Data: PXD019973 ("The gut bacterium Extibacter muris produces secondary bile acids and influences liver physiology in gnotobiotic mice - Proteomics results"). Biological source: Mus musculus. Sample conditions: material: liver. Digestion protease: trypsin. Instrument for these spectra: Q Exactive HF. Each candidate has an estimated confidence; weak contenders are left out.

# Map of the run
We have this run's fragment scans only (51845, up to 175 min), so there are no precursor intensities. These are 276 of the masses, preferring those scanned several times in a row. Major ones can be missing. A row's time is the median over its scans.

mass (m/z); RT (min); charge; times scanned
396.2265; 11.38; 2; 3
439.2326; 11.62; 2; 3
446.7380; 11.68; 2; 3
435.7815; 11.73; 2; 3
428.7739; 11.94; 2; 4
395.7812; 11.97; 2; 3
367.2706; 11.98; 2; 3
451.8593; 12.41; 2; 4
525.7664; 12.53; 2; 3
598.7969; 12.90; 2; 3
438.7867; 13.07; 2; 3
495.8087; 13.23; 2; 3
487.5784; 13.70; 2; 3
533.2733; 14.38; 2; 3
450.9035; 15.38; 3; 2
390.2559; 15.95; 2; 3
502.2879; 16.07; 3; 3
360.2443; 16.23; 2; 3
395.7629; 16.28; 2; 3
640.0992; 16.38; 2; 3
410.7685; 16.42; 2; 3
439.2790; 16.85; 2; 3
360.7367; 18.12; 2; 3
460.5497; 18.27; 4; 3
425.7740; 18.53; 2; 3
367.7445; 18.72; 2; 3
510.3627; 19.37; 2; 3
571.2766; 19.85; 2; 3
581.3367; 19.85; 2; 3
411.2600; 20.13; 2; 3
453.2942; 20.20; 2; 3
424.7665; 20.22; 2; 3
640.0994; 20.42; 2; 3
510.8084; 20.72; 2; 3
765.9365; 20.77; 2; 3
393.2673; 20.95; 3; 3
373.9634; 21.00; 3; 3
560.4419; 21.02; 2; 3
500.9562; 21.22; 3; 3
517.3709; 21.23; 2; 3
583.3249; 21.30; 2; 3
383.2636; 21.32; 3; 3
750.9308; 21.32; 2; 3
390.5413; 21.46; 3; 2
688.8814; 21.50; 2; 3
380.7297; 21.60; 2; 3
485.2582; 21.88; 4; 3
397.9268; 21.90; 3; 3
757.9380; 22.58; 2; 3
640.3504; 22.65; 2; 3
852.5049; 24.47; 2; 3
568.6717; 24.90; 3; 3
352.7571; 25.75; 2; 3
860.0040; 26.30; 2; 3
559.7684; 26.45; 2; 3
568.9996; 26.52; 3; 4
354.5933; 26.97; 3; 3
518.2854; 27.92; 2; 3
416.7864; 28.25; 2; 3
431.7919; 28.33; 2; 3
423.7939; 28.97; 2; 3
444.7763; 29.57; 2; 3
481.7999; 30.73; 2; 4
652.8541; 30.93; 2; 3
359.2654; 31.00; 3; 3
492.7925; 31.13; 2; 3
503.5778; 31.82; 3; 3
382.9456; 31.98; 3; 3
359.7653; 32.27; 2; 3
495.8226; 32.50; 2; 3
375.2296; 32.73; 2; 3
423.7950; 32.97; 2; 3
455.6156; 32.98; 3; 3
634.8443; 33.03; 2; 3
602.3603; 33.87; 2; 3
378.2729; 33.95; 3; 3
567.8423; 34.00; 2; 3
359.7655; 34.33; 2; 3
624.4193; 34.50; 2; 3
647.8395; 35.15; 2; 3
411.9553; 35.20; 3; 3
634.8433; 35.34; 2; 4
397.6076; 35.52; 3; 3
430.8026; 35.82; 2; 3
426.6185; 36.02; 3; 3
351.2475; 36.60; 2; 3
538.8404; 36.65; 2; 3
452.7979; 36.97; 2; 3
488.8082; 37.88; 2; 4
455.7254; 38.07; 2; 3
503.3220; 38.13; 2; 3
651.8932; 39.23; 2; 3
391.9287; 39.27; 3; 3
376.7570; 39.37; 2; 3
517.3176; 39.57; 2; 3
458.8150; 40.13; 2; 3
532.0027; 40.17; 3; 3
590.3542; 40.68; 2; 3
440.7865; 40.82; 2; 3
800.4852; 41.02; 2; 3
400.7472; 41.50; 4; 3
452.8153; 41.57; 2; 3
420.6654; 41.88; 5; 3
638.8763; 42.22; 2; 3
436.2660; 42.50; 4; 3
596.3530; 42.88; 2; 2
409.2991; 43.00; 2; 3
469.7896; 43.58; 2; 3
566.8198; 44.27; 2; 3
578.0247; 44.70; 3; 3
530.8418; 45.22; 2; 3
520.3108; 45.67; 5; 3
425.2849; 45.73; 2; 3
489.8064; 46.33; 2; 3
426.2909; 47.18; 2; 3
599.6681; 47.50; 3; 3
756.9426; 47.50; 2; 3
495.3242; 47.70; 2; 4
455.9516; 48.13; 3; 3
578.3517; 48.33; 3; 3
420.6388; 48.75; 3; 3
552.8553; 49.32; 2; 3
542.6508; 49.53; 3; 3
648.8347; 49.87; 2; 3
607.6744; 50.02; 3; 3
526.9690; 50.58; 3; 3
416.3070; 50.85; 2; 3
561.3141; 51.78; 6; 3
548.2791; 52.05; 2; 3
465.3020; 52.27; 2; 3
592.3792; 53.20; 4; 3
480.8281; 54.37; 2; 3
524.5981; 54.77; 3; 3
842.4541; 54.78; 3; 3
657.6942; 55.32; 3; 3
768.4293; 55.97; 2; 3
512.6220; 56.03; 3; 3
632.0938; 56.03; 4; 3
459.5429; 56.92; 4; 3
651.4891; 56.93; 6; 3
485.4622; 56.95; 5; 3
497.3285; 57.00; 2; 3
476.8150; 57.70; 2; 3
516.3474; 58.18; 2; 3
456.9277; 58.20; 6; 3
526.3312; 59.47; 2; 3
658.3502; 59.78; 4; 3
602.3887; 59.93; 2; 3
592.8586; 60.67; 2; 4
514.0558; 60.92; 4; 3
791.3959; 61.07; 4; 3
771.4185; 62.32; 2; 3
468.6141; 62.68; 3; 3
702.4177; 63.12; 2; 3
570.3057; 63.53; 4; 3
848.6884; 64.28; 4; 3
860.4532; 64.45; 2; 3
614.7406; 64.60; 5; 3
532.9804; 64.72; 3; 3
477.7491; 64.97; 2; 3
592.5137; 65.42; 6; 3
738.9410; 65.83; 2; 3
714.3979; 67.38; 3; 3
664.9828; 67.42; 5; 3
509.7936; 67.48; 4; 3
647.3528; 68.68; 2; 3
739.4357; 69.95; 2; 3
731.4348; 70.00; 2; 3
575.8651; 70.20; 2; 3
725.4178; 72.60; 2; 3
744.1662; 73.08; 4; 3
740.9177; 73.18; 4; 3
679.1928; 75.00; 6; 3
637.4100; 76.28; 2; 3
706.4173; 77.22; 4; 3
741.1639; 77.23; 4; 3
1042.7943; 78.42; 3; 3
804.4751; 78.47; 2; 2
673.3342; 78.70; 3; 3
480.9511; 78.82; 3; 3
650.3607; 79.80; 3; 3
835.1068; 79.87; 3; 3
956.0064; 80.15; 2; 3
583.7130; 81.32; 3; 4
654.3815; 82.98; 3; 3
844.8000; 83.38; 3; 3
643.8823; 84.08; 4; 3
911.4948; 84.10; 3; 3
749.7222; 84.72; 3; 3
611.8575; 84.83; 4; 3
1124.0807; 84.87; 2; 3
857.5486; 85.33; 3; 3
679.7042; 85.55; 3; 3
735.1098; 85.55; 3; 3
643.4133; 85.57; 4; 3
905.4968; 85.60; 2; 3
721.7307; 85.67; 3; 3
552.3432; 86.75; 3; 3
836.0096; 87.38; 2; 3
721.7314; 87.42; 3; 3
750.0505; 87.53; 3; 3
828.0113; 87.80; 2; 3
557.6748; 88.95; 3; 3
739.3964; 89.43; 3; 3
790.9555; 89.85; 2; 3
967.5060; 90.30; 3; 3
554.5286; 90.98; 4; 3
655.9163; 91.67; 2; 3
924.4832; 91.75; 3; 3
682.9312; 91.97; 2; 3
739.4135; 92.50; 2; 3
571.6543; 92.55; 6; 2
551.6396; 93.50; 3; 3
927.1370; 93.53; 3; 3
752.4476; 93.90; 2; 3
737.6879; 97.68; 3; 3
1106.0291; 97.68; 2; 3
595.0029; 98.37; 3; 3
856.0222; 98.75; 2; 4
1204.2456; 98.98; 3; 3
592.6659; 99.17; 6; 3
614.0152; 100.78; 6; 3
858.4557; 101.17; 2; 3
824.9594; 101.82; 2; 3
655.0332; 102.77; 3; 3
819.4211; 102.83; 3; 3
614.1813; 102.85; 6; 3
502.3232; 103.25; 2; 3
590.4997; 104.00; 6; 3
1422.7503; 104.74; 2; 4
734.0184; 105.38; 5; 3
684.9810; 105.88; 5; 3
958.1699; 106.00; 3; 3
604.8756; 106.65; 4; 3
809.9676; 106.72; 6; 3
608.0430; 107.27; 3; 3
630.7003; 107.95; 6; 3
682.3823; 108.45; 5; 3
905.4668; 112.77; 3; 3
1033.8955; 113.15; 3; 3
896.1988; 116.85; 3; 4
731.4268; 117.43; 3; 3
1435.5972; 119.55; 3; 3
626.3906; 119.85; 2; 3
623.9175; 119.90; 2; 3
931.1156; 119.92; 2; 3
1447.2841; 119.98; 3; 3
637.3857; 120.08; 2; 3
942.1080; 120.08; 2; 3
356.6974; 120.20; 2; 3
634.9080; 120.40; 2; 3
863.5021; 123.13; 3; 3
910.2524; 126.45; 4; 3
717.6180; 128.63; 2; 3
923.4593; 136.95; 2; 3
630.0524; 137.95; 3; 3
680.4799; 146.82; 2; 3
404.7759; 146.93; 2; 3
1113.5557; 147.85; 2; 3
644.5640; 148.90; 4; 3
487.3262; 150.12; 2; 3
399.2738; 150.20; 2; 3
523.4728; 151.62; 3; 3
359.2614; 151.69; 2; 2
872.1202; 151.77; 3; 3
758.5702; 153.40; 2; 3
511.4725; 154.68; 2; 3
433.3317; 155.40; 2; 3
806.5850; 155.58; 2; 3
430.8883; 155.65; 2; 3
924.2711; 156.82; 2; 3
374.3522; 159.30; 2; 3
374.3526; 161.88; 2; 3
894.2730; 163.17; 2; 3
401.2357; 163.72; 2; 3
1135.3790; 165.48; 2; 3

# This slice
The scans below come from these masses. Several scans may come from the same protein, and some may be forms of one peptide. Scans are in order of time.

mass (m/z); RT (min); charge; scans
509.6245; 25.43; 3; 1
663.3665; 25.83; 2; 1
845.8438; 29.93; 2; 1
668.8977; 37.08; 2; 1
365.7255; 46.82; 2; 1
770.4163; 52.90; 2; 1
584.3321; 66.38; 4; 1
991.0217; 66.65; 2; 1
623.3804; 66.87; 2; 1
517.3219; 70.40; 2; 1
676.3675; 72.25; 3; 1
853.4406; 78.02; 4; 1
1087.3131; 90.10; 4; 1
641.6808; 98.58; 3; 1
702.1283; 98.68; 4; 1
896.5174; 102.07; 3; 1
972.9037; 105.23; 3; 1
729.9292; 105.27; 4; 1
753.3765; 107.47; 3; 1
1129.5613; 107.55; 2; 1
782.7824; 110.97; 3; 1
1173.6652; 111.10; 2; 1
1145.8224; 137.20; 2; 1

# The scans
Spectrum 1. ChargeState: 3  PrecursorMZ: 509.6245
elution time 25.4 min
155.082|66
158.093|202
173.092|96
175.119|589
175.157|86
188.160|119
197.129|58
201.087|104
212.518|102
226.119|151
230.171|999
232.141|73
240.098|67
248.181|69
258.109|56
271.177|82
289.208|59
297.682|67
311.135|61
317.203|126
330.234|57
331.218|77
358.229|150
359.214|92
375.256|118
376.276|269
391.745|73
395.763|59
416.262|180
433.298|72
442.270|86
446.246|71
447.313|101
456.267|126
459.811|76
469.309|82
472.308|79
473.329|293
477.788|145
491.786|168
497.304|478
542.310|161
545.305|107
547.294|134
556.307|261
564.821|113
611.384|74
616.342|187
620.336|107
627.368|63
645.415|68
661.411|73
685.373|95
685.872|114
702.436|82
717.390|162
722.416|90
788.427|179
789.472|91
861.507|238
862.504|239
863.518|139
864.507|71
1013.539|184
Annotated peaks: 175.119 = y1 +R; 416.262 = y3 +QI; 545.305 = y4 +E; 616.342 = y5 +A; 717.390 = y6 +T; 788.427 = y7 +A; 1013.539 = y9 +PQ; 358.229 = b1 +(+229.16)-Q; 611.384 = b3 +RP; 456.267 = b6(2+) +QAT; 491.786 = b7(2+) +A; 556.307 = b8(2+) +E; 620.336 = b9(2+) +Q; 158.093 = y1-NH3; 271.177 = y2-NH3; 497.304 = b2-NH3; 297.682 = b3-NH3(2+); 722.416 = b4-NH3; 330.234 = a1; 230.171 = tag ion
Top hit: (+229.16)-QRPQATAEQIR (confidence 99%)
Protein: Ubiquitin-associated protein 2-like (Ubap2l, Q80X50)

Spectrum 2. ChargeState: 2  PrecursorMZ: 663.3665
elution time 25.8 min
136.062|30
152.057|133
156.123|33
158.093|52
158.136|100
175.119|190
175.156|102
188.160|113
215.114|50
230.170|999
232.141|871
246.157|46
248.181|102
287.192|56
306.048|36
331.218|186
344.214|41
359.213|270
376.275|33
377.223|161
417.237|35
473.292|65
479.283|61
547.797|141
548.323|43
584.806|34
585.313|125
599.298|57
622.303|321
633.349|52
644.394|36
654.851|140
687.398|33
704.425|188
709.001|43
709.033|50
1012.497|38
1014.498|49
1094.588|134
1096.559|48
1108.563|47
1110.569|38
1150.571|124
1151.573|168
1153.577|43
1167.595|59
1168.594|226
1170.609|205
Annotated peaks: 175.119 = y1 +R; 232.141 = y2 +G; 704.425 = y4 +K(+229.16)D; 287.192 = b1 +(+229.16)-G; 344.214 = b2 +G; 622.303 = b4 +YD; 1094.588 = b6 +K(+229.16)D; 547.797 = b6(2+); 158.093 = y1-NH3; 215.114 = y2-NH3; 687.398 = y4-NH3; 479.283 = a3; 654.851 = prec-NH3(2+); 230.170 = tag ion
Top hit: (+229.16)-GGYDK(+229.16)DGR (confidence 95%)
Protein: TAF15 RNA polymerase II, TATA box binding protein (TBP)-associated factor (Taf15, Q8BQ46)

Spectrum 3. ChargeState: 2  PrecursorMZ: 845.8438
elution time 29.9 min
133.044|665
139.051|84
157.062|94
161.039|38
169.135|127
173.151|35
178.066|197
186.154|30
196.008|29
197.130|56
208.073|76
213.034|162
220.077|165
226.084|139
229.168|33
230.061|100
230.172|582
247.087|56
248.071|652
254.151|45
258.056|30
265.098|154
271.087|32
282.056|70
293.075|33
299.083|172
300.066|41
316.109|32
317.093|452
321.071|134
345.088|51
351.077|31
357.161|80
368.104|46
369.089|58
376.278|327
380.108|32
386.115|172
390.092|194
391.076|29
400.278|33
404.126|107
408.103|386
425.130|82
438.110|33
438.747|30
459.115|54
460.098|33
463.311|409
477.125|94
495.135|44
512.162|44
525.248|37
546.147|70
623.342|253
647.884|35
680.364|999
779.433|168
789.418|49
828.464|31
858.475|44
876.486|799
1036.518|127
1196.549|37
Annotated peaks: 376.278 = y1 +K(+229.16); 463.311 = y2 +S; 623.342 = y3 +C(+57.02); 680.364 = y4 +G; 779.433 = y5 +V; 876.486 = y6 +P; 438.747 = y6(2+); 1036.518 = y7 +C(+57.02); 1196.549 = y8 +C(+57.02); 248.071 = b2 +SC(+57.02); 408.103 = b3 +C(+57.02); 495.135 = b4 +S; 858.475 = y6-H2O; 230.061 = b2-H2O; 390.092 = b3-H2O; 477.125 = b4-H2O; 220.077 = a2; 380.108 = a3; 169.135 = int. PV-CO; 197.130 = int. PV; 254.151 = int. PVG; 293.075 = int. C(+57.02)C(+57.02)-CO; 321.071 = int. C(+57.02)C(+57.02); 357.161 = int. C(+57.02)PV; 133.044 = immonium C(cam); 230.172 = tag ion
Top hit: SC(+57.02)C(+57.02)SC(+57.02)C(+57.02)PVGC(+57.02)SK(+229.16) (confidence 90%)
Protein: Metallothionein-1 (Mt1, P02802)

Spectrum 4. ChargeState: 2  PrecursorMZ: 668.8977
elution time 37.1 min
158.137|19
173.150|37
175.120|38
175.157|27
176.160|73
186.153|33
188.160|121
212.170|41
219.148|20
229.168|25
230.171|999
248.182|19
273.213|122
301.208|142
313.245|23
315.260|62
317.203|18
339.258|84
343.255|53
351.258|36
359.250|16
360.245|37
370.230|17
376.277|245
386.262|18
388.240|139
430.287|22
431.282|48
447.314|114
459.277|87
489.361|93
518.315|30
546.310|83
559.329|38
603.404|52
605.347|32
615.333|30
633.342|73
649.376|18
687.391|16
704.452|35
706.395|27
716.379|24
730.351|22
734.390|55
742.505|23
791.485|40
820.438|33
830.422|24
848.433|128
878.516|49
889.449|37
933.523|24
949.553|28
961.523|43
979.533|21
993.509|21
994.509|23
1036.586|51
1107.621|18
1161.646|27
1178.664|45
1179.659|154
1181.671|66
Annotated peaks: 376.277 = y1 +K(+229.16); 489.361 = y2 +L; 603.404 = y3 +N; 704.452 = y4 +T; 791.485 = y5 +S; 878.516 = y6 +S; 949.553 = y7 +A; 1036.586 = y8 +S; 301.208 = b1 +(+229.16)-A; 388.240 = b2 +S; 459.277 = b3 +A; 546.310 = b4 +S; 633.342 = b5 +S; 734.390 = b6 +T; 848.433 = b7 +N; 961.523 = b8 +L; 359.250 = y1-NH3; 370.230 = b2-H2O; 615.333 = b5-H2O; 716.379 = b6-H2O; 830.422 = b7-H2O; 273.213 = a1; 360.245 = a2; 431.282 = a3; 518.315 = a4; 605.347 = a5; 706.395 = a6; 820.438 = a7; 933.523 = a8; 230.171 = tag ion
Top hit: (+229.16)-ASASSTNLK(+229.16) (confidence 99%)
Protein: Citrate synthase, mitochondrial (Cs, Q9CZU6)

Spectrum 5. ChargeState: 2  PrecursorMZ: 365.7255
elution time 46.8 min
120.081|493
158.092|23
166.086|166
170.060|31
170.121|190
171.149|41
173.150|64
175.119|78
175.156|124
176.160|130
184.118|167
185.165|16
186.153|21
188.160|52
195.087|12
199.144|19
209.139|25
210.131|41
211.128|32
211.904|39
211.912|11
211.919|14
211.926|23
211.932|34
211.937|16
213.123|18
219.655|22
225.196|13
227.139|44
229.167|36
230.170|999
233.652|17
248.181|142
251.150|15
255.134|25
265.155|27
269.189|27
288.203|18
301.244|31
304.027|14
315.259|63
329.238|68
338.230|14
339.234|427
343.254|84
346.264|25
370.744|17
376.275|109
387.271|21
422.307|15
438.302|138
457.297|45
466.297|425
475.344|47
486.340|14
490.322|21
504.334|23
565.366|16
Annotated peaks: none
Top hit: not identified

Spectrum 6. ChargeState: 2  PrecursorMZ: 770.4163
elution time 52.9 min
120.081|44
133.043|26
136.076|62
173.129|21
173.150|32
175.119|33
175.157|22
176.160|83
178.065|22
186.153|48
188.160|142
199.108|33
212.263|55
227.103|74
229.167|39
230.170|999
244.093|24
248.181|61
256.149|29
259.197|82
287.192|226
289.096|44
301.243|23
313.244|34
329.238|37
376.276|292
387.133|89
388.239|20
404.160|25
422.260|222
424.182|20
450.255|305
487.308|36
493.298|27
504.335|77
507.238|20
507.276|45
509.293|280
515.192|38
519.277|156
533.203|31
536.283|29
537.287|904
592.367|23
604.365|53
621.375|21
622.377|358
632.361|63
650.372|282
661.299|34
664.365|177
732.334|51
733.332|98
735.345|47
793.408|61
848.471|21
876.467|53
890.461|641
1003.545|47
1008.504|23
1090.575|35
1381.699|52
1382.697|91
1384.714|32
Annotated peaks: 376.276 = y1 +K(+229.16); 504.335 = y2 +Q; 664.365 = y3 +C(+57.02); 793.408 = y4 +E; 890.461 = y5 +P; 1003.545 = y6 +I; 1090.575 = y7 +S; 287.192 = b1 +(+229.16)-G; 450.255 = b2 +Y; 537.287 = b3 +S; 650.372 = b4 +I; 876.467 = b6 +PE; 487.308 = y2-NH3; 519.277 = b3-H2O; 632.361 = b4-H2O; 259.197 = a1; 422.260 = a2; 509.293 = a3; 622.377 = a4; 848.471 = a6; 199.108 = int. PE-CO; 227.103 = int. PE; 289.096 = int. C(+57.02)Q; 387.133 = int. PEC(+57.02); 515.192 = int. PEC(+57.02)Q; 133.043 = immonium C(cam); 136.076 = immonium Y; 230.170 = tag ion
Top hit: (+229.16)-GYSIPEC(+57.02)QK(+229.16) (confidence 99%)
Protein: Citrate synthase, mitochondrial (Cs, Q9CZU6)

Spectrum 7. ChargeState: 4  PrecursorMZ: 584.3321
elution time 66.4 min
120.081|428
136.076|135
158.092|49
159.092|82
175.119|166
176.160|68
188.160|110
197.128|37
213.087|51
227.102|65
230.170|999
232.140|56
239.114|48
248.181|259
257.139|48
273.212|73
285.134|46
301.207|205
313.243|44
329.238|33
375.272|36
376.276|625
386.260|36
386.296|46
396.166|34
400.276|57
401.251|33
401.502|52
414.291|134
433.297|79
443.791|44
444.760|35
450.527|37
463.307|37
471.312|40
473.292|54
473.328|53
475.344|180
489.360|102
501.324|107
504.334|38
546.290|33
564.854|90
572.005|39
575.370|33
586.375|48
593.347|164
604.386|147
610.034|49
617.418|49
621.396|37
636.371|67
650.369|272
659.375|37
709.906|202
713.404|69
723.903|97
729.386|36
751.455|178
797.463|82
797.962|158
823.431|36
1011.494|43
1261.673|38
Annotated peaks: 376.276 = y1 +K(+229.16); 475.344 = y2 +V; 604.386 = y3 +E; 751.455 = y4 +F; 444.760 = y5(2+) +H; 301.207 = b1 +(+229.16)-A; 414.291 = b2 +I; 501.324 = b3 +S; 713.404 = b5 +PD; 593.347 = b7(2+) +K(+229.16)D; 650.369 = b8(2+) +N; 723.903 = b9(2+) +F; 586.375 = y3-H2O; 273.212 = a1; 386.296 = a2; 473.328 = a3; 213.087 = int. PD; 257.139 = int. FH-CO; 285.134 = int. FH; 473.292 = int. DK(+229.16); 120.081 = immonium F; 230.170 = tag ion
Top hit: (+229.16)-AISPDK(+229.16)DNFHFEVK(+229.16) (confidence 99%)
Protein: NAD(P) transhydrogenase, mitochondrial (Nnt, Q61941)

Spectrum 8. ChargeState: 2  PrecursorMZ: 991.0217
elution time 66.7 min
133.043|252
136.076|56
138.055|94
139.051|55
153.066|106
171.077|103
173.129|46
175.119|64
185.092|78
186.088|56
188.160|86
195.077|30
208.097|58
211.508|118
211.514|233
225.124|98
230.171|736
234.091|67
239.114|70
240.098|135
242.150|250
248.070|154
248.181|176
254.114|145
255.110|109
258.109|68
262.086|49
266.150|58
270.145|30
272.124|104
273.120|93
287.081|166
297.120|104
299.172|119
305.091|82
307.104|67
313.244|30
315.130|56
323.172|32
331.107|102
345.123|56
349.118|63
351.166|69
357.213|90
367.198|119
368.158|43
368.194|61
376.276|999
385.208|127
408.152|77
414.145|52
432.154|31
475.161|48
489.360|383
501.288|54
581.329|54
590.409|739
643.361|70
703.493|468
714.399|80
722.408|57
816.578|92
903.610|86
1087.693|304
Annotated peaks: 376.276 = y1 +K(+229.16); 489.360 = y2 +L; 590.409 = y3 +T; 703.493 = y4 +I; 816.578 = y5 +I; 903.610 = y6 +S; 1087.693 = y8 +PS; 242.150 = b2 +LQ; 299.172 = b3 +G; 225.124 = b2-NH3; 368.194 = b4-H2O; 185.092 = int. PS; 186.088 = int. QG; 234.091 = int. C(+57.02)T-CO; 248.070 = int. SC(+57.02); 254.114 = int. PSS-H2O; 255.110 = int. QGS-H2O; 262.086 = int. C(+57.02)T; 272.124 = int. PSS; 273.120 = int. QGS; 287.081 = int. GSC(+57.02)-H2O; 305.091 = int. GSC(+57.02); 331.107 = int. SC(+57.02)T-H2O; 345.123 = int. SC(+57.02)P; 349.118 = int. SC(+57.02)T; 385.208 = int. PSSI; 432.154 = int. SC(+57.02)PS; 133.043 = immonium C(cam); 230.171 = tag ion
Top hit: LQGSC(+57.02)TSC(+57.02)PSSIITLK(+229.16) (confidence 99%)
Protein: NFU1 iron-sulfur cluster scaffold homolog, mitochondrial (Nfu1, Q9QZ23)

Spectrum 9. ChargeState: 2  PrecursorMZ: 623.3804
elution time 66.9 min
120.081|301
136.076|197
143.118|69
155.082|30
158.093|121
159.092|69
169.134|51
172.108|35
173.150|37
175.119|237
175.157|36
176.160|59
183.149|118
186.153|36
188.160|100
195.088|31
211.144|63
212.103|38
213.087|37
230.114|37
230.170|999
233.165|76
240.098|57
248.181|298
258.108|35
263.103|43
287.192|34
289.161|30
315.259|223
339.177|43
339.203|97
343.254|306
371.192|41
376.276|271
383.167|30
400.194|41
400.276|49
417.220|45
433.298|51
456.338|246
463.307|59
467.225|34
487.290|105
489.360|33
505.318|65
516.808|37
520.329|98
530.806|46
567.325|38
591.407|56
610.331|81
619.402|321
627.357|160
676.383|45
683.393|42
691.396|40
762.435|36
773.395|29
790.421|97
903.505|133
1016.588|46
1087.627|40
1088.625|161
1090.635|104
Annotated peaks: 175.119 = y1 +R; 289.161 = y3 +GG; 417.220 = y4 +Q; 627.357 = y6 +PI; 790.421 = y7 +Y; 903.505 = y8 +L; 343.254 = b1 +(+229.16)-I; 456.338 = b2 +L; 619.402 = b3 +Y; 158.093 = y1-NH3; 400.194 = y4-NH3; 610.331 = y6-NH3; 773.395 = y7-NH3; 315.259 = a1; 591.407 = a3; 339.203 = int. PIQ; 487.290 = int. LYPI; 136.076 = immonium Y; 230.170 = tag ion
Top hit: (+229.16)-ILYPIQGGR (confidence 99%)
Protein: Macrosialin (Cd68, P31996)

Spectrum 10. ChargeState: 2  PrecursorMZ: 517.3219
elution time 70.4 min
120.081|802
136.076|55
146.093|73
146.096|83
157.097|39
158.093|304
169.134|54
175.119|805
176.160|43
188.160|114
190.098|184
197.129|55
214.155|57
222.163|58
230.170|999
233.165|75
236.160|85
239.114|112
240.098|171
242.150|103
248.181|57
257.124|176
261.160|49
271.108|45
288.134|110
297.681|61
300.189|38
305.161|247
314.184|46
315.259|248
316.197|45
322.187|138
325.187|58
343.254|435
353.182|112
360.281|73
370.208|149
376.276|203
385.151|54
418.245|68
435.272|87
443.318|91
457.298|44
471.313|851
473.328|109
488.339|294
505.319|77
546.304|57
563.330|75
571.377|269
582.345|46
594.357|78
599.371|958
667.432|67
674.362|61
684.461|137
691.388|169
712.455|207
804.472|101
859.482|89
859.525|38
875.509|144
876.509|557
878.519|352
Annotated peaks: 175.119 = y1 +R; 322.187 = y2 +F; 435.272 = y3 +L; 563.330 = y5 +AG; 691.388 = y6 +Q; 343.254 = b1 +(+229.16)-L; 471.313 = b2 +Q; 599.371 = b4 +AG; 712.455 = b5 +L; 859.525 = b6 +F; 158.093 = y1-NH3; 305.161 = y2-NH3; 418.245 = y3-NH3; 546.304 = y5-NH3; 674.362 = y6-NH3; 582.345 = b4-NH3; 315.259 = a1; 443.318 = a2; 571.377 = a4; 684.461 = a5; 233.165 = int. LF-CO; 242.150 = int. AGL; 257.124 = int. QAG; 261.160 = int. LF; 370.208 = int. QAGL; 120.081 = immonium F; 230.170 = tag ion
Top hit: (+229.16)-LQAGLFR (confidence 40%) or (+229.16)-LQALGFR (confidence 30%) or anything else (confidence 30%)
These differ by one swap of neighbours.

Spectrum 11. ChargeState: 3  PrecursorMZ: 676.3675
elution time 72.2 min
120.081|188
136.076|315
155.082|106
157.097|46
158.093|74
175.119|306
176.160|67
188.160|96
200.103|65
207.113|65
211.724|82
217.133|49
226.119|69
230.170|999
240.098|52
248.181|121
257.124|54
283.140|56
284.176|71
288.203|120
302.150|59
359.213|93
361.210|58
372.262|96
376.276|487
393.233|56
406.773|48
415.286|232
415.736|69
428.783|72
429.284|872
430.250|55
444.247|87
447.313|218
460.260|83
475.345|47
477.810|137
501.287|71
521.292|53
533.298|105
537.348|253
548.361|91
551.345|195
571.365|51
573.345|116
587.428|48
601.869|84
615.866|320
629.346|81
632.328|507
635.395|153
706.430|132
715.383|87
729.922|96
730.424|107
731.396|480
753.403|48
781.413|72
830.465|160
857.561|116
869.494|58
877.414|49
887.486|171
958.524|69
Annotated peaks: 376.276 = y1 +K(+229.16); 447.313 = y2 +A; 548.361 = y3 +T; 635.395 = y4 +S; 706.430 = y5 +A; 869.494 = y6 +Y; 361.210 = b1 +(+229.16)-M; 632.328 = b4 +VGD; 731.396 = b5 +V; 830.465 = b6 +V; 887.486 = b7 +G; 958.524 = b8 +A; 136.076 = immonium Y; 230.170 = tag ion
Top hit: (+229.16)-MVGDVVGAQ(+0.98)AYASTAK(+229.16) (confidence 80%) or (+229.16)-MVGDVVGAQAYASTAK(+229.16) picked at isotope +1 (confidence 10%)
A deamidated peptide is hard to tell from a heavier isotope of the unmodified one.
Protein: Interferon-induced transmembrane protein 2 (Ifitm2, Q99J93)

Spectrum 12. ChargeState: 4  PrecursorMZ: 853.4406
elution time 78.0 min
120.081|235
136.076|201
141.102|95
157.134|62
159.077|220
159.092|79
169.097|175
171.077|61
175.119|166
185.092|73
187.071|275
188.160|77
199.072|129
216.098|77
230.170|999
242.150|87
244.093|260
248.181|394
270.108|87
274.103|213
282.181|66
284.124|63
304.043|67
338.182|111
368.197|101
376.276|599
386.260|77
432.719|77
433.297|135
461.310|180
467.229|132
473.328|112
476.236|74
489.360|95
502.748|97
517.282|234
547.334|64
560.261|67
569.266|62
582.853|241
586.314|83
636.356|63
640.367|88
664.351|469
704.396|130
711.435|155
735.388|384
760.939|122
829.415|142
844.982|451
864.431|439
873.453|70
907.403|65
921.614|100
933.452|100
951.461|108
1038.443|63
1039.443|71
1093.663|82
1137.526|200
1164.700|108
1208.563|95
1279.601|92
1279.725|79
Annotated peaks: 376.276 = y1 +K(+229.16); 921.614 = y4 +TSK(+229.16); 461.310 = y4(2+); 1093.663 = y6 +GD; 547.334 = y6(2+); 1164.700 = y7 +A; 582.853 = y7(2+); 1279.725 = y8 +D; 640.367 = y8(2+); 704.396 = y9(2+) +Q; 760.939 = y10(2+) +L; 844.982 = y12(2+) +PA; 517.282 = b3 +(+229.16)-GTE; 664.351 = b4 +F; 735.388 = b5 +A; 864.431 = b6 +E; 951.461 = b7 +S; 1137.526 = b9 +AD; 1208.563 = b10 +A; 1279.601 = b11 +A; 933.452 = b7-H2O; 636.356 = a4; 141.102 = int. PA-CO; 159.077 = int. SA; 169.097 = int. PA; 187.071 = int. AD; 216.098 = int. QS; 242.150 = int. LQ; 244.093 = int. QD; 274.103 = int. SAD; 282.181 = int. PAL; 284.124 = int. DPA; 120.081 = immonium F; 230.170 = tag ion
Top hit: (+229.16)-GTEFAESADAALQSDPALQDAGDTSK(+229.16)K(+229.16) (confidence 99%)
Protein: Glycophorin-C (Gypc, Q78HU7)

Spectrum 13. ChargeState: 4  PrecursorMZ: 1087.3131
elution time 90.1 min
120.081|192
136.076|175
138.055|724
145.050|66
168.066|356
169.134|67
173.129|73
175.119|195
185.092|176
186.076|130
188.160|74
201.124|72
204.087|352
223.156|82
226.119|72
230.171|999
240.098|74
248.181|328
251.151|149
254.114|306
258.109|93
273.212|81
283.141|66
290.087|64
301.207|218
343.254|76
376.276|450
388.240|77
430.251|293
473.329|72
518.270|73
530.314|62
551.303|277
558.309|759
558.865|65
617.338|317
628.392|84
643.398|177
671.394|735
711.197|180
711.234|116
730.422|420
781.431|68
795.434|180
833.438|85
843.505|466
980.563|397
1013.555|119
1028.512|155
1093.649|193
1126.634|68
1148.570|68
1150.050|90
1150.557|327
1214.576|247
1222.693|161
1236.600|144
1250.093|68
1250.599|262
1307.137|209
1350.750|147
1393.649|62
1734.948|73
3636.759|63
Annotated peaks: 175.119 = y1 +R; 518.270 = y4 +QNT; 617.338 = y5 +V; 730.422 = y6 +L; 843.505 = y7 +L; 980.563 = y8 +H; 1093.649 = y9 +L; 1222.693 = y10 +E; 1350.750 = y11 +Q; 1734.948 = y15; 301.207 = b1 +(+229.16)-A; 430.251 = b2 +E; 558.309 = b3 +Q; 671.394 = b4 +L; 1013.555 = b8; 1126.634 = b9 +L; 1028.512 = b17(2+); 1150.050 = b19(2+) +QD; 1214.576 = b20(2+) +E; 1250.093 = b21(2+) +A; 273.212 = a1; 530.314 = a3; 643.398 = a4; 173.129 = int. SI-CO; 185.092 = int. PS; 201.124 = int. SI; 223.156 = int. LH-CO; 240.098 = int. EQ-H2O; 251.151 = int. LH; 258.109 = int. EQ; 230.171 = tag ion
Top hit: (+229.16)-AEQLPSSALQGSEQREDQDEALPSSIQELHLLVQNTR (confidence 90%)
Protein: Rab GTPase-binding effector protein 2 (Rabep2, Q91WG2)

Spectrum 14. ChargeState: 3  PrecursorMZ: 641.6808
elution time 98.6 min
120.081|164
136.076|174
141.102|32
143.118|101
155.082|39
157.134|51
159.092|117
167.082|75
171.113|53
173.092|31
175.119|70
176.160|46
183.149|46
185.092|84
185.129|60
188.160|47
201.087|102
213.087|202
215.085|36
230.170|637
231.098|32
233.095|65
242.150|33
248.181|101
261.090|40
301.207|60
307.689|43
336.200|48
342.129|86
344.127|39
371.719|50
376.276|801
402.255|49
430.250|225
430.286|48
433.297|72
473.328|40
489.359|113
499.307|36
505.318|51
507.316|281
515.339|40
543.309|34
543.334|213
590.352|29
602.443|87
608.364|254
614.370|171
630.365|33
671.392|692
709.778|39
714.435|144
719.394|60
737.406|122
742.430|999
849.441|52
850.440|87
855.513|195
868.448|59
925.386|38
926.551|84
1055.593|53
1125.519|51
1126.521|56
Annotated peaks: 376.276 = y1 +K(+229.16); 507.316 = y2 +M; 608.364 = y3 +T; 737.406 = y4 +E; 868.448 = y5 +M; 301.207 = b1 +(+229.16)-A; 430.250 = b2 +E; 543.334 = b3 +L; 614.370 = b4 +A; 671.392 = b5 +G; 742.430 = b6 +A; 855.513 = b7 +L; 926.551 = b8 +A; 1055.593 = b9 +E; 590.352 = y3-H2O; 719.394 = y4-H2O; 850.440 = y5-H2O; 402.255 = a2; 515.339 = a3; 714.435 = a6; 157.134 = int. LA-CO; 173.092 = int. AE-CO; 185.129 = int. LA; 201.087 = int. AE; 213.087 = int. ET-H2O; 215.085 = int. TM-H2O; 231.098 = int. ET; 233.095 = int. TM; 242.150 = int. LAG; 261.090 = int. EM; 230.170 = tag ion
Top hit: (+229.16)-AELAGALAEMETMK(+229.16) (confidence 99%)
Protein: Rab GTPase-binding effector protein 2 (Rabep2, Q91WG2)

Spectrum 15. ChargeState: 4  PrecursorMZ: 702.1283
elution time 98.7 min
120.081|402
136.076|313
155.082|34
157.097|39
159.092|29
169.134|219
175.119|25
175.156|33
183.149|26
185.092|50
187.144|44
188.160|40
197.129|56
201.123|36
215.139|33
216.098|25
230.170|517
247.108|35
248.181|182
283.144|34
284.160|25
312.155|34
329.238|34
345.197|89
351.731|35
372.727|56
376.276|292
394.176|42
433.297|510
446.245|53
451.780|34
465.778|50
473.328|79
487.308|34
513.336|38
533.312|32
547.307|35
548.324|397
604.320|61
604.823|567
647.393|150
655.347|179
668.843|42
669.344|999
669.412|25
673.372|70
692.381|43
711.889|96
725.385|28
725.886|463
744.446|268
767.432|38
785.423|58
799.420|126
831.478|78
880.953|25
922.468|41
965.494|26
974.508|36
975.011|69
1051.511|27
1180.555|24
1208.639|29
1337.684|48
Annotated peaks: 376.276 = y1 +K(+229.16); 433.297 = y2 +G; 548.324 = y3 +D; 647.393 = y4 +V; 744.446 = y5 +P; 372.727 = y5(2+); 831.478 = y6 +S; 345.197 = b1 +(+229.16)-D; 351.731 = b2(2+) +K(+229.16); 465.778 = b4(2+) +PM; 547.307 = b5(2+) +Y; 1208.639 = b6 +D; 604.823 = b6(2+); 1337.684 = b7 +E; 669.344 = b7(2+); 725.886 = b8(2+) +I; 799.420 = b9(2+) +F; 880.953 = b10(2+) +Y; 922.468 = b11-H2O(2+); 157.097 = int. SP-CO; 169.134 = int. PV-CO; 185.092 = int. SP; 187.144 = int. TL-CO; 197.129 = int. PV; 201.123 = int. LS; 215.139 = int. TL; 284.160 = int. SPV; 312.155 = int. PVD; 120.081 = immonium F; 136.076 = immonium Y; 230.170 = tag ion
Top hit: (+229.16)-DK(+229.16)PMYDEIFYTLSPVDGK(+229.16) (confidence 99%)
Protein: EH domain-containing protein 3 (Ehd3, Q9QXY6)

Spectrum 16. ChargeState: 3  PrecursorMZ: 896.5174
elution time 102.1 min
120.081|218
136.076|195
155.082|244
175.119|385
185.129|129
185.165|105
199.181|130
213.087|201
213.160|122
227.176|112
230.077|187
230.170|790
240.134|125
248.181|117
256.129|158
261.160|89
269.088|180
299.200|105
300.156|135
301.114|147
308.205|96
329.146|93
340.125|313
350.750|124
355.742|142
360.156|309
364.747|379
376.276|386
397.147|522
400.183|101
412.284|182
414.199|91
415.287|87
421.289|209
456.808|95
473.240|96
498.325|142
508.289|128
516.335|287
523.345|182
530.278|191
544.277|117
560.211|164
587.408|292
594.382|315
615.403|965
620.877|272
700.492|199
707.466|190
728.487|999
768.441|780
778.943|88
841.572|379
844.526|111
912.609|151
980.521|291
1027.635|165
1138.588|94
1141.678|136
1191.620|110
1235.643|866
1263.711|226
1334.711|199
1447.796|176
Annotated peaks: 175.119 = y1 +R; 508.289 = y4 +AYV; 768.441 = y6 +FL; 980.521 = y8 +PD; 1138.588 = y10 +GT; 1235.643 = y11 +P; 1334.711 = y12 +V; 1447.796 = y13 +I; 415.287 = b2 +K(+229.16)G; 516.335 = b3 +T; 615.403 = b4 +V; 308.205 = b4(2+); 728.487 = b5 +L; 364.747 = b5(2+); 841.572 = b6 +L; 421.289 = b6(2+); 912.609 = b7 +A; 456.808 = b7(2+); 1027.635 = b8 +D; 1141.678 = b9 +N; 620.877 = b10(2+) +V; 498.325 = b3-H2O; 299.200 = b4-H2O(2+); 355.742 = b5-H2O(2+); 412.284 = b6-H2O(2+); 587.408 = a4; 700.492 = a5; 155.082 = int. PG; 185.129 = int. LA; 185.165 = int. VL-CO; 199.181 = int. LL-CO; 213.087 = int. PD; 213.160 = int. VL; 227.176 = int. LL; 230.077 = int. DN; 256.129 = int. PGT; 261.160 = int. FL; 300.156 = int. LAD; 301.114 = int. ADN; 329.146 = int. DNV; 360.156 = int. PDF; 400.183 = int. ADNV; 414.199 = int. LADN; 473.240 = int. PDFL; 544.277 = int. PDFLA; 120.081 = immonium F; 136.076 = immonium Y; 230.170 = tag ion
Top hit: K(+229.16)GTVLLADNVIVPGTPDFLAYVR (confidence 95%)
Protein: Catechol O-methyltransferase (Comt, O88587)

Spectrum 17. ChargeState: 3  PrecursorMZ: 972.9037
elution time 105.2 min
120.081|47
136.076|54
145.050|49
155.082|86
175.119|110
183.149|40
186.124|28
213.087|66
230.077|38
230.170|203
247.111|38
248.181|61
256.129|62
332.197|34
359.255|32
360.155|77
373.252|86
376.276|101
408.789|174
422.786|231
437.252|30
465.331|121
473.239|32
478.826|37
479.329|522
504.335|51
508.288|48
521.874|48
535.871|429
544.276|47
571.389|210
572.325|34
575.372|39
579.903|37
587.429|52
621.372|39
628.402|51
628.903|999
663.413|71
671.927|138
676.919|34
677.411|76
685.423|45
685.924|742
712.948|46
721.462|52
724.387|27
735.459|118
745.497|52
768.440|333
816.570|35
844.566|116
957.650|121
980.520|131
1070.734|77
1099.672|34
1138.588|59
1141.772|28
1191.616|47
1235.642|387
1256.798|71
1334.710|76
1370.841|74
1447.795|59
Compared with scan 16, the neutral mass is about 229.16 Da heavier. Recurring here: that scan's y1, y4, y6, y8, y10, y11, y12 and y13. Shifted by that mass, divided by the ion's charge: that scan's b3 to 745.497, b4 to 844.566, b4(2+) to 422.786, b5 to 957.650, b5(2+) to 479.329.
Annotated peaks: 175.119 = y1 +R; 437.252 = y3 +YV; 508.288 = y4 +A; 621.372 = y5 +L; 768.440 = y6 +F; 980.520 = y8 +PD; 1138.588 = y10 +GT; 1235.642 = y11 +P; 1334.710 = y12 +V; 1447.795 = y13 +I; 587.429 = b1 +(+229.16)-K(+229.16); 745.497 = b3 +GT; 373.252 = b3(2+); 844.566 = b4 +V; 422.786 = b4(2+); 957.650 = b5 +L; 479.329 = b5(2+); 1070.734 = b6 +L; 535.871 = b6(2+); 1141.772 = b7 +A; 571.389 = b7(2+); 1256.798 = b8 +D; 628.903 = b8(2+); 1370.841 = b9 +N; 685.924 = b9(2+); 735.459 = b10(2+) +V; 676.919 = b9-H2O(2+); 677.411 = b9-NH3(2+); 816.570 = a4; 155.082 = int. PG; 213.087 = int. PD; 230.077 = int. DN; 256.129 = int. PGT; 332.197 = int. FLA; 360.155 = int. PDF; 473.239 = int. PDFL; 544.276 = int. PDFLA; 120.081 = immonium F; 136.076 = immonium Y; 230.170 = tag ion
Top hit: (+229.16)-K(+229.16)GTVLLADNVIVPGTPDFLAYVR (confidence 99%)
Protein: Catechol O-methyltransferase (Comt, O88587)

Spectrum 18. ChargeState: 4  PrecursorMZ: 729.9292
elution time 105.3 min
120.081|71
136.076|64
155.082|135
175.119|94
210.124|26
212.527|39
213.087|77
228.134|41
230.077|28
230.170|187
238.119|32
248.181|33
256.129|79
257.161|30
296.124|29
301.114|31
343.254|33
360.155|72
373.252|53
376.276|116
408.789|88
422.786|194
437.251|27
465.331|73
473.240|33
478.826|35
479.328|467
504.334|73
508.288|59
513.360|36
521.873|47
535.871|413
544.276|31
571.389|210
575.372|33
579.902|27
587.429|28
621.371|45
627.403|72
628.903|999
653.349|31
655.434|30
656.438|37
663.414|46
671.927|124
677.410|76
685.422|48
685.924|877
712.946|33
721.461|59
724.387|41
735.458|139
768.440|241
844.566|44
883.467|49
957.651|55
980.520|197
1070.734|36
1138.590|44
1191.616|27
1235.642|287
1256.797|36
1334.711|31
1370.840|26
Same neutral mass as scan 17, in a different charge state and at about the same time. The peaks in common include scan 17's y3, y4, y5, y6, y8, y10, y11 and y12.
Annotated peaks: 175.119 = y1 +R; 437.251 = y3 +YV; 508.288 = y4 +A; 621.371 = y5 +L; 768.440 = y6 +F; 883.467 = y7 +D; 980.520 = y8 +P; 1138.590 = y10 +GT; 1235.642 = y11 +P; 1334.711 = y12 +V; 587.429 = b1 +(+229.16)-K(+229.16); 373.252 = b3(2+) +GT; 844.566 = b4 +V; 422.786 = b4(2+); 957.651 = b5 +L; 479.328 = b5(2+); 1070.734 = b6 +L; 535.871 = b6(2+); 571.389 = b7(2+) +A; 1256.797 = b8 +D; 628.903 = b8(2+); 1370.840 = b9 +N; 685.924 = b9(2+); 735.458 = b10(2+) +V; 257.161 = y2-NH3; 677.410 = b9-NH3(2+); 155.082 = int. PG; 213.087 = int. PD; 230.077 = int. DN; 238.119 = int. PGT-H2O; 256.129 = int. PGT; 301.114 = int. ADN; 360.155 = int. PDF; 473.240 = int. PDFL; 544.276 = int. PDFLA; 120.081 = immonium F; 136.076 = immonium Y; 230.170 = tag ion
Top hit: (+229.16)-K(+229.16)GTVLLADNVIVPGTPDFLAYVR (confidence 99%)
Protein: Catechol O-methyltransferase (Comt, O88587)

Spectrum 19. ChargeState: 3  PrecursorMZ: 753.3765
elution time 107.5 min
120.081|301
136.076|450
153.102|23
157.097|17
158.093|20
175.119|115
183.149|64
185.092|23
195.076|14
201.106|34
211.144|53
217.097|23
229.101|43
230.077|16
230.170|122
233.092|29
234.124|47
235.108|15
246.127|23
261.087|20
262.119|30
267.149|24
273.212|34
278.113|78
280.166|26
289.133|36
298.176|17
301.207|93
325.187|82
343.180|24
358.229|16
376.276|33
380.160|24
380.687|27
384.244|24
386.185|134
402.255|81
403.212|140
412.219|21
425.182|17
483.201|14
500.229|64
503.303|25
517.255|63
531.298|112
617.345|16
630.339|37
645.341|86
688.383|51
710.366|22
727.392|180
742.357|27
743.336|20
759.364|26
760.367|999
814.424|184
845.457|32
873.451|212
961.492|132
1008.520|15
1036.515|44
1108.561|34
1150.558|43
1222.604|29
Annotated peaks: 175.119 = y1 +R; 403.212 = y3 +PM; 517.255 = y4 +N; 630.339 = y5 +L; 727.392 = y6 +P; 814.424 = y7 +S; 961.492 = y8 +F; 1108.561 = y9 +F; 1222.604 = y10 +N; 301.207 = b1 +(+229.16)-A; 402.255 = b2 +T; 531.298 = b3 +E; 645.341 = b4 +N; 760.367 = b5 +D; 873.451 = b6 +I; 1036.515 = b7 +Y; 1150.558 = b8 +N; 158.093 = y1-NH3; 289.133 = y2-NH3; 386.185 = y3-NH3; 500.229 = y4-NH3; 710.366 = y6-NH3; 384.244 = b2-H2O; 742.357 = b5-H2O; 743.336 = b5-NH3; 273.212 = a1; 503.303 = a3; 617.345 = a4; 845.457 = a6; 1008.520 = a7; 157.097 = int. SP-CO; 183.149 = int. PL-CO; 185.092 = int. SP; 201.106 = int. PM-CO; 211.144 = int. PL; 217.097 = int. FS-H2O; 229.101 = int. PM; 230.077 = int. ND; 234.124 = int. NF-CO; 235.108 = int. FS; 262.119 = int. NF; 278.113 = int. YN; 280.166 = int. SPL-H2O; 298.176 = int. SPL; 325.187 = int. PLN; 412.219 = int. SPLN; 425.182 = int. YNF; 120.081 = immonium F; 136.076 = immonium Y; 230.170 = tag ion
Top hit: (+229.16)-ATENDIYNFFSPLNPMR (confidence 99%)
Protein: Heterogeneous nuclear ribonucleoprotein H2 (Hnrnph2, P70333)

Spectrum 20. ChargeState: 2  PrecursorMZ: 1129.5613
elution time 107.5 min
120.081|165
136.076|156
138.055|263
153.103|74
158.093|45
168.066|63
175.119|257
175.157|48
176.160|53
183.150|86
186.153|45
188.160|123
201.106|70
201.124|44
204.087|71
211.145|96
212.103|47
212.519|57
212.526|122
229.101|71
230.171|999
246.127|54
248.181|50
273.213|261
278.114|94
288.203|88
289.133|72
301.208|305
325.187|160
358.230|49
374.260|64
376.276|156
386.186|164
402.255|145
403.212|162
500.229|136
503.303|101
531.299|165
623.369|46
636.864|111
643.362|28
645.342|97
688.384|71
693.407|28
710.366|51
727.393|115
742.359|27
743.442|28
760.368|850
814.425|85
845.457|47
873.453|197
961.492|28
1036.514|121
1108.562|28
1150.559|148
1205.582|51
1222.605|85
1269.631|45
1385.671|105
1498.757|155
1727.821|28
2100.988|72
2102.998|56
The same neutral mass as scan 19, at another charge and at about the same time. Shared peaks include scan 19's b8, y1, y3, y6, y7, y8, y9 and y10.
Annotated peaks: 175.119 = y1 +R; 403.212 = y3 +PM; 727.393 = y6 +PLN; 814.425 = y7 +S; 961.492 = y8 +F; 1108.562 = y9 +F; 1222.605 = y10 +N; 1385.671 = y11 +Y; 1498.757 = y12 +I; 1727.821 = y14 +ND; 301.208 = b1 +(+229.16)-A; 402.255 = b2 +T; 531.299 = b3 +E; 645.342 = b4 +N; 760.368 = b5 +D; 873.453 = b6 +I; 1036.514 = b7 +Y; 1150.559 = b8 +N; 158.093 = y1-NH3; 289.133 = y2-NH3; 386.186 = y3-NH3; 500.229 = y4-NH3; 710.366 = y6-NH3; 1205.582 = y10-NH3; 742.359 = b5-H2O; 273.213 = a1; 374.260 = a2; 503.303 = a3; 845.457 = a6; 183.150 = int. PL-CO; 201.106 = int. PM-CO; 211.145 = int. PL; 212.103 = int. NP; 229.101 = int. PM; 278.114 = int. YN; 325.187 = int. PLN; 120.081 = immonium F; 136.076 = immonium Y; 230.171 = tag ion
Top hit: (+229.16)-ATENDIYNFFSPLNPMR (confidence 99%)
Protein: Heterogeneous nuclear ribonucleoprotein H2 (Hnrnph2, P70333)

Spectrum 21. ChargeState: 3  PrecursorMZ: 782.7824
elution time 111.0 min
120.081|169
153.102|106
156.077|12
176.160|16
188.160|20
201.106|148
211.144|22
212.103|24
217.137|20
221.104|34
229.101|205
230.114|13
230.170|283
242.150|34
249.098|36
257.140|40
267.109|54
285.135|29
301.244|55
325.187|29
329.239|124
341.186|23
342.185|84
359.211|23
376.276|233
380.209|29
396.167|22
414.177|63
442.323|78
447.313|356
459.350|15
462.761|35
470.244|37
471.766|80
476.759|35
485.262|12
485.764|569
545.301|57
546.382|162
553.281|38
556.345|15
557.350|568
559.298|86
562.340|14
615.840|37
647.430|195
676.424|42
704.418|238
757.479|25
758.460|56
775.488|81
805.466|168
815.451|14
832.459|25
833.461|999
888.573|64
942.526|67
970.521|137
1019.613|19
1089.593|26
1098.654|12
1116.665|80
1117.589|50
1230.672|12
Annotated peaks: 376.276 = y1 +K(+229.16); 447.313 = y2 +A; 546.382 = y3 +V; 647.430 = y4 +T; 775.488 = y5 +Q; 888.573 = y6 +L; 1019.613 = y7 +M; 1116.665 = y8 +P; 329.239 = b1 +(+229.16)-V; 442.323 = b2 +L; 557.350 = b3 +D; 704.418 = b4 +F; 833.461 = b5 +E; 970.521 = b6 +H; 485.764 = b6(2+); 1117.589 = b7 +F; 559.298 = b7(2+); 1230.672 = b8 +L; 615.840 = b8(2+); 757.479 = y5-H2O; 758.460 = y5-NH3; 1098.654 = y8-H2O; 815.451 = b5-H2O; 476.759 = b6-H2O(2+); 301.244 = a1; 676.424 = a4; 805.466 = a5; 942.526 = a6; 1089.593 = a7; 201.106 = int. PM-CO; 211.144 = int. LP; 212.103 = int. QT-H2O; 229.101 = int. PM; 230.114 = int. QT; 242.150 = int. LQ; 249.098 = int. EH-H2O; 257.140 = int. HF-CO; 267.109 = int. EH; 285.135 = int. HF; 342.185 = int. LPM; 396.167 = int. FEH-H2O; 414.177 = int. FEH; 470.244 = int. PMLQ; 120.081 = immonium F; 230.170 = tag ion
Top hit: (+229.16)-VLDFEHFLPMLQTVAK(+229.16) (confidence 99%)
Protein: Myosin light polypeptide 6 (Myl6, Q60605)

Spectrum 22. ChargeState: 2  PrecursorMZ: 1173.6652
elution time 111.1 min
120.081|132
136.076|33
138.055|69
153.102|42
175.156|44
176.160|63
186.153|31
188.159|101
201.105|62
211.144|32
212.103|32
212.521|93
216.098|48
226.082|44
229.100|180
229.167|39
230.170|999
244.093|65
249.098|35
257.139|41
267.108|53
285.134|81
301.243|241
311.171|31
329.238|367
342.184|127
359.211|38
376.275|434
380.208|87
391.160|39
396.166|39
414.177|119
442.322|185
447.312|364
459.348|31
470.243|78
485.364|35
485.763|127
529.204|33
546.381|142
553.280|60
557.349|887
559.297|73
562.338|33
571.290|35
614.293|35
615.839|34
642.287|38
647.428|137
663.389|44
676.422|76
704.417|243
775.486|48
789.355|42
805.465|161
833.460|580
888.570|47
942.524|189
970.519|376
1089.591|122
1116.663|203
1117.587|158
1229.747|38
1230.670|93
Same neutral mass as scan 21, at another charge and at about the same time. Shared peaks include scan 21's b8(2+), y1, y2, y3, y4, y5, y6 and y8.
Annotated peaks: 376.275 = y1 +K(+229.16); 447.312 = y2 +A; 546.381 = y3 +V; 647.428 = y4 +T; 775.486 = y5 +Q; 888.570 = y6 +L; 1116.663 = y8 +PM; 1229.747 = y9 +L; 329.238 = b1 +(+229.16)-V; 442.322 = b2 +L; 557.349 = b3 +D; 704.417 = b4 +F; 833.460 = b5 +E; 970.519 = b6 +H; 1117.587 = b7 +F; 1230.670 = b8 +L; 615.839 = b8(2+); 301.243 = a1; 676.422 = a4; 805.465 = a5; 942.524 = a6; 1089.591 = a7; 201.105 = int. PM-CO; 211.144 = int. LP; 229.100 = int. PM; 249.098 = int. EH-H2O; 257.139 = int. HF-CO; 267.108 = int. EH; 285.134 = int. HF; 342.184 = int. LPM; 396.166 = int. FEH-H2O; 414.177 = int. FEH; 470.243 = int. PMLQ; 529.204 = int. DFEH; 571.290 = int. PMLQT; 120.081 = immonium F; 230.170 = tag ion
Top hit: (+229.16)-VLDFEHFLPMLQTVAK(+229.16) (confidence 99%)
Protein: Myosin light polypeptide 6 (Myl6, Q60605)

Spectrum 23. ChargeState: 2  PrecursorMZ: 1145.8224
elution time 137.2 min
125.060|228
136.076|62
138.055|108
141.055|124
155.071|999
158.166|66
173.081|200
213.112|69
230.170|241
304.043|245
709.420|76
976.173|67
Annotated peaks: none
Top hit: unidentified

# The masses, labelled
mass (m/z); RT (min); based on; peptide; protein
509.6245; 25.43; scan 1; (+229.16)-QRPQATAEQIR; Ubap2l
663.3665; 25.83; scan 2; (+229.16)-GGYDK(+229.16)DGR; Taf15
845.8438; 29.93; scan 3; SC(+57.02)C(+57.02)SC(+57.02)C(+57.02)PVGC(+57.02)SK(+229.16); Mt1
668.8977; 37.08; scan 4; (+229.16)-ASASSTNLK(+229.16); Cs
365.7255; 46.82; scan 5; unknown; -
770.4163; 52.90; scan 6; (+229.16)-GYSIPEC(+57.02)QK(+229.16); Cs
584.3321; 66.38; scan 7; (+229.16)-AISPDK(+229.16)DNFHFEVK(+229.16); Nnt
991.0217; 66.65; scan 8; LQGSC(+57.02)TSC(+57.02)PSSIITLK(+229.16); Nfu1
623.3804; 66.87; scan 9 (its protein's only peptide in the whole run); (+229.16)-ILYPIQGGR; Cd68 (rests on one peptide)
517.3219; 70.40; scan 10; (+229.16)-LQAGLFR (only a guess); -
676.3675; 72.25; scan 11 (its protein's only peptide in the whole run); (+229.16)-MVGDVVGAQ(+0.98)AYASTAK(+229.16) (uncertain); Ifitm2 (rests on one peptide)
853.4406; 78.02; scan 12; (+229.16)-GTEFAESADAALQSDPALQDAGDTSK(+229.16)K(+229.16); Gypc
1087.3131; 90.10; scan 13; (+229.16)-AEQLPSSALQGSEQREDQDEALPSSIQELHLLVQNTR; Rabep2
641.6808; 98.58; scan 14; (+229.16)-AELAGALAEMETMK(+229.16); Rabep2
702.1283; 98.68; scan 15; (+229.16)-DK(+229.16)PMYDEIFYTLSPVDGK(+229.16); Ehd3
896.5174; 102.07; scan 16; K(+229.16)GTVLLADNVIVPGTPDFLAYVR; Comt
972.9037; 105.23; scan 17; (+229.16)-K(+229.16)GTVLLADNVIVPGTPDFLAYVR; Comt
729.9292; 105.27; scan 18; (+229.16)-K(+229.16)GTVLLADNVIVPGTPDFLAYVR; Comt
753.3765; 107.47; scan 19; (+229.16)-ATENDIYNFFSPLNPMR; Hnrnph2
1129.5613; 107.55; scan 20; (+229.16)-ATENDIYNFFSPLNPMR; Hnrnph2
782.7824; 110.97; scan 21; (+229.16)-VLDFEHFLPMLQTVAK(+229.16); Myl6
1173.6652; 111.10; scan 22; (+229.16)-VLDFEHFLPMLQTVAK(+229.16); Myl6
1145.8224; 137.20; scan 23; unknown; -

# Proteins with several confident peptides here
- Scans 4 and 6: 2 peptides of Citrate synthase, mitochondrial (Cs, Q9CZU6). These scans cover residues 26-34 and 95-103 of its 464 residues.
- Scans 13 and 14: 2 peptides of Rab GTPase-binding effector protein 2 (Rabep2, Q91WG2). These scans cover residues 32-45 and 374-410 of its 554 residues.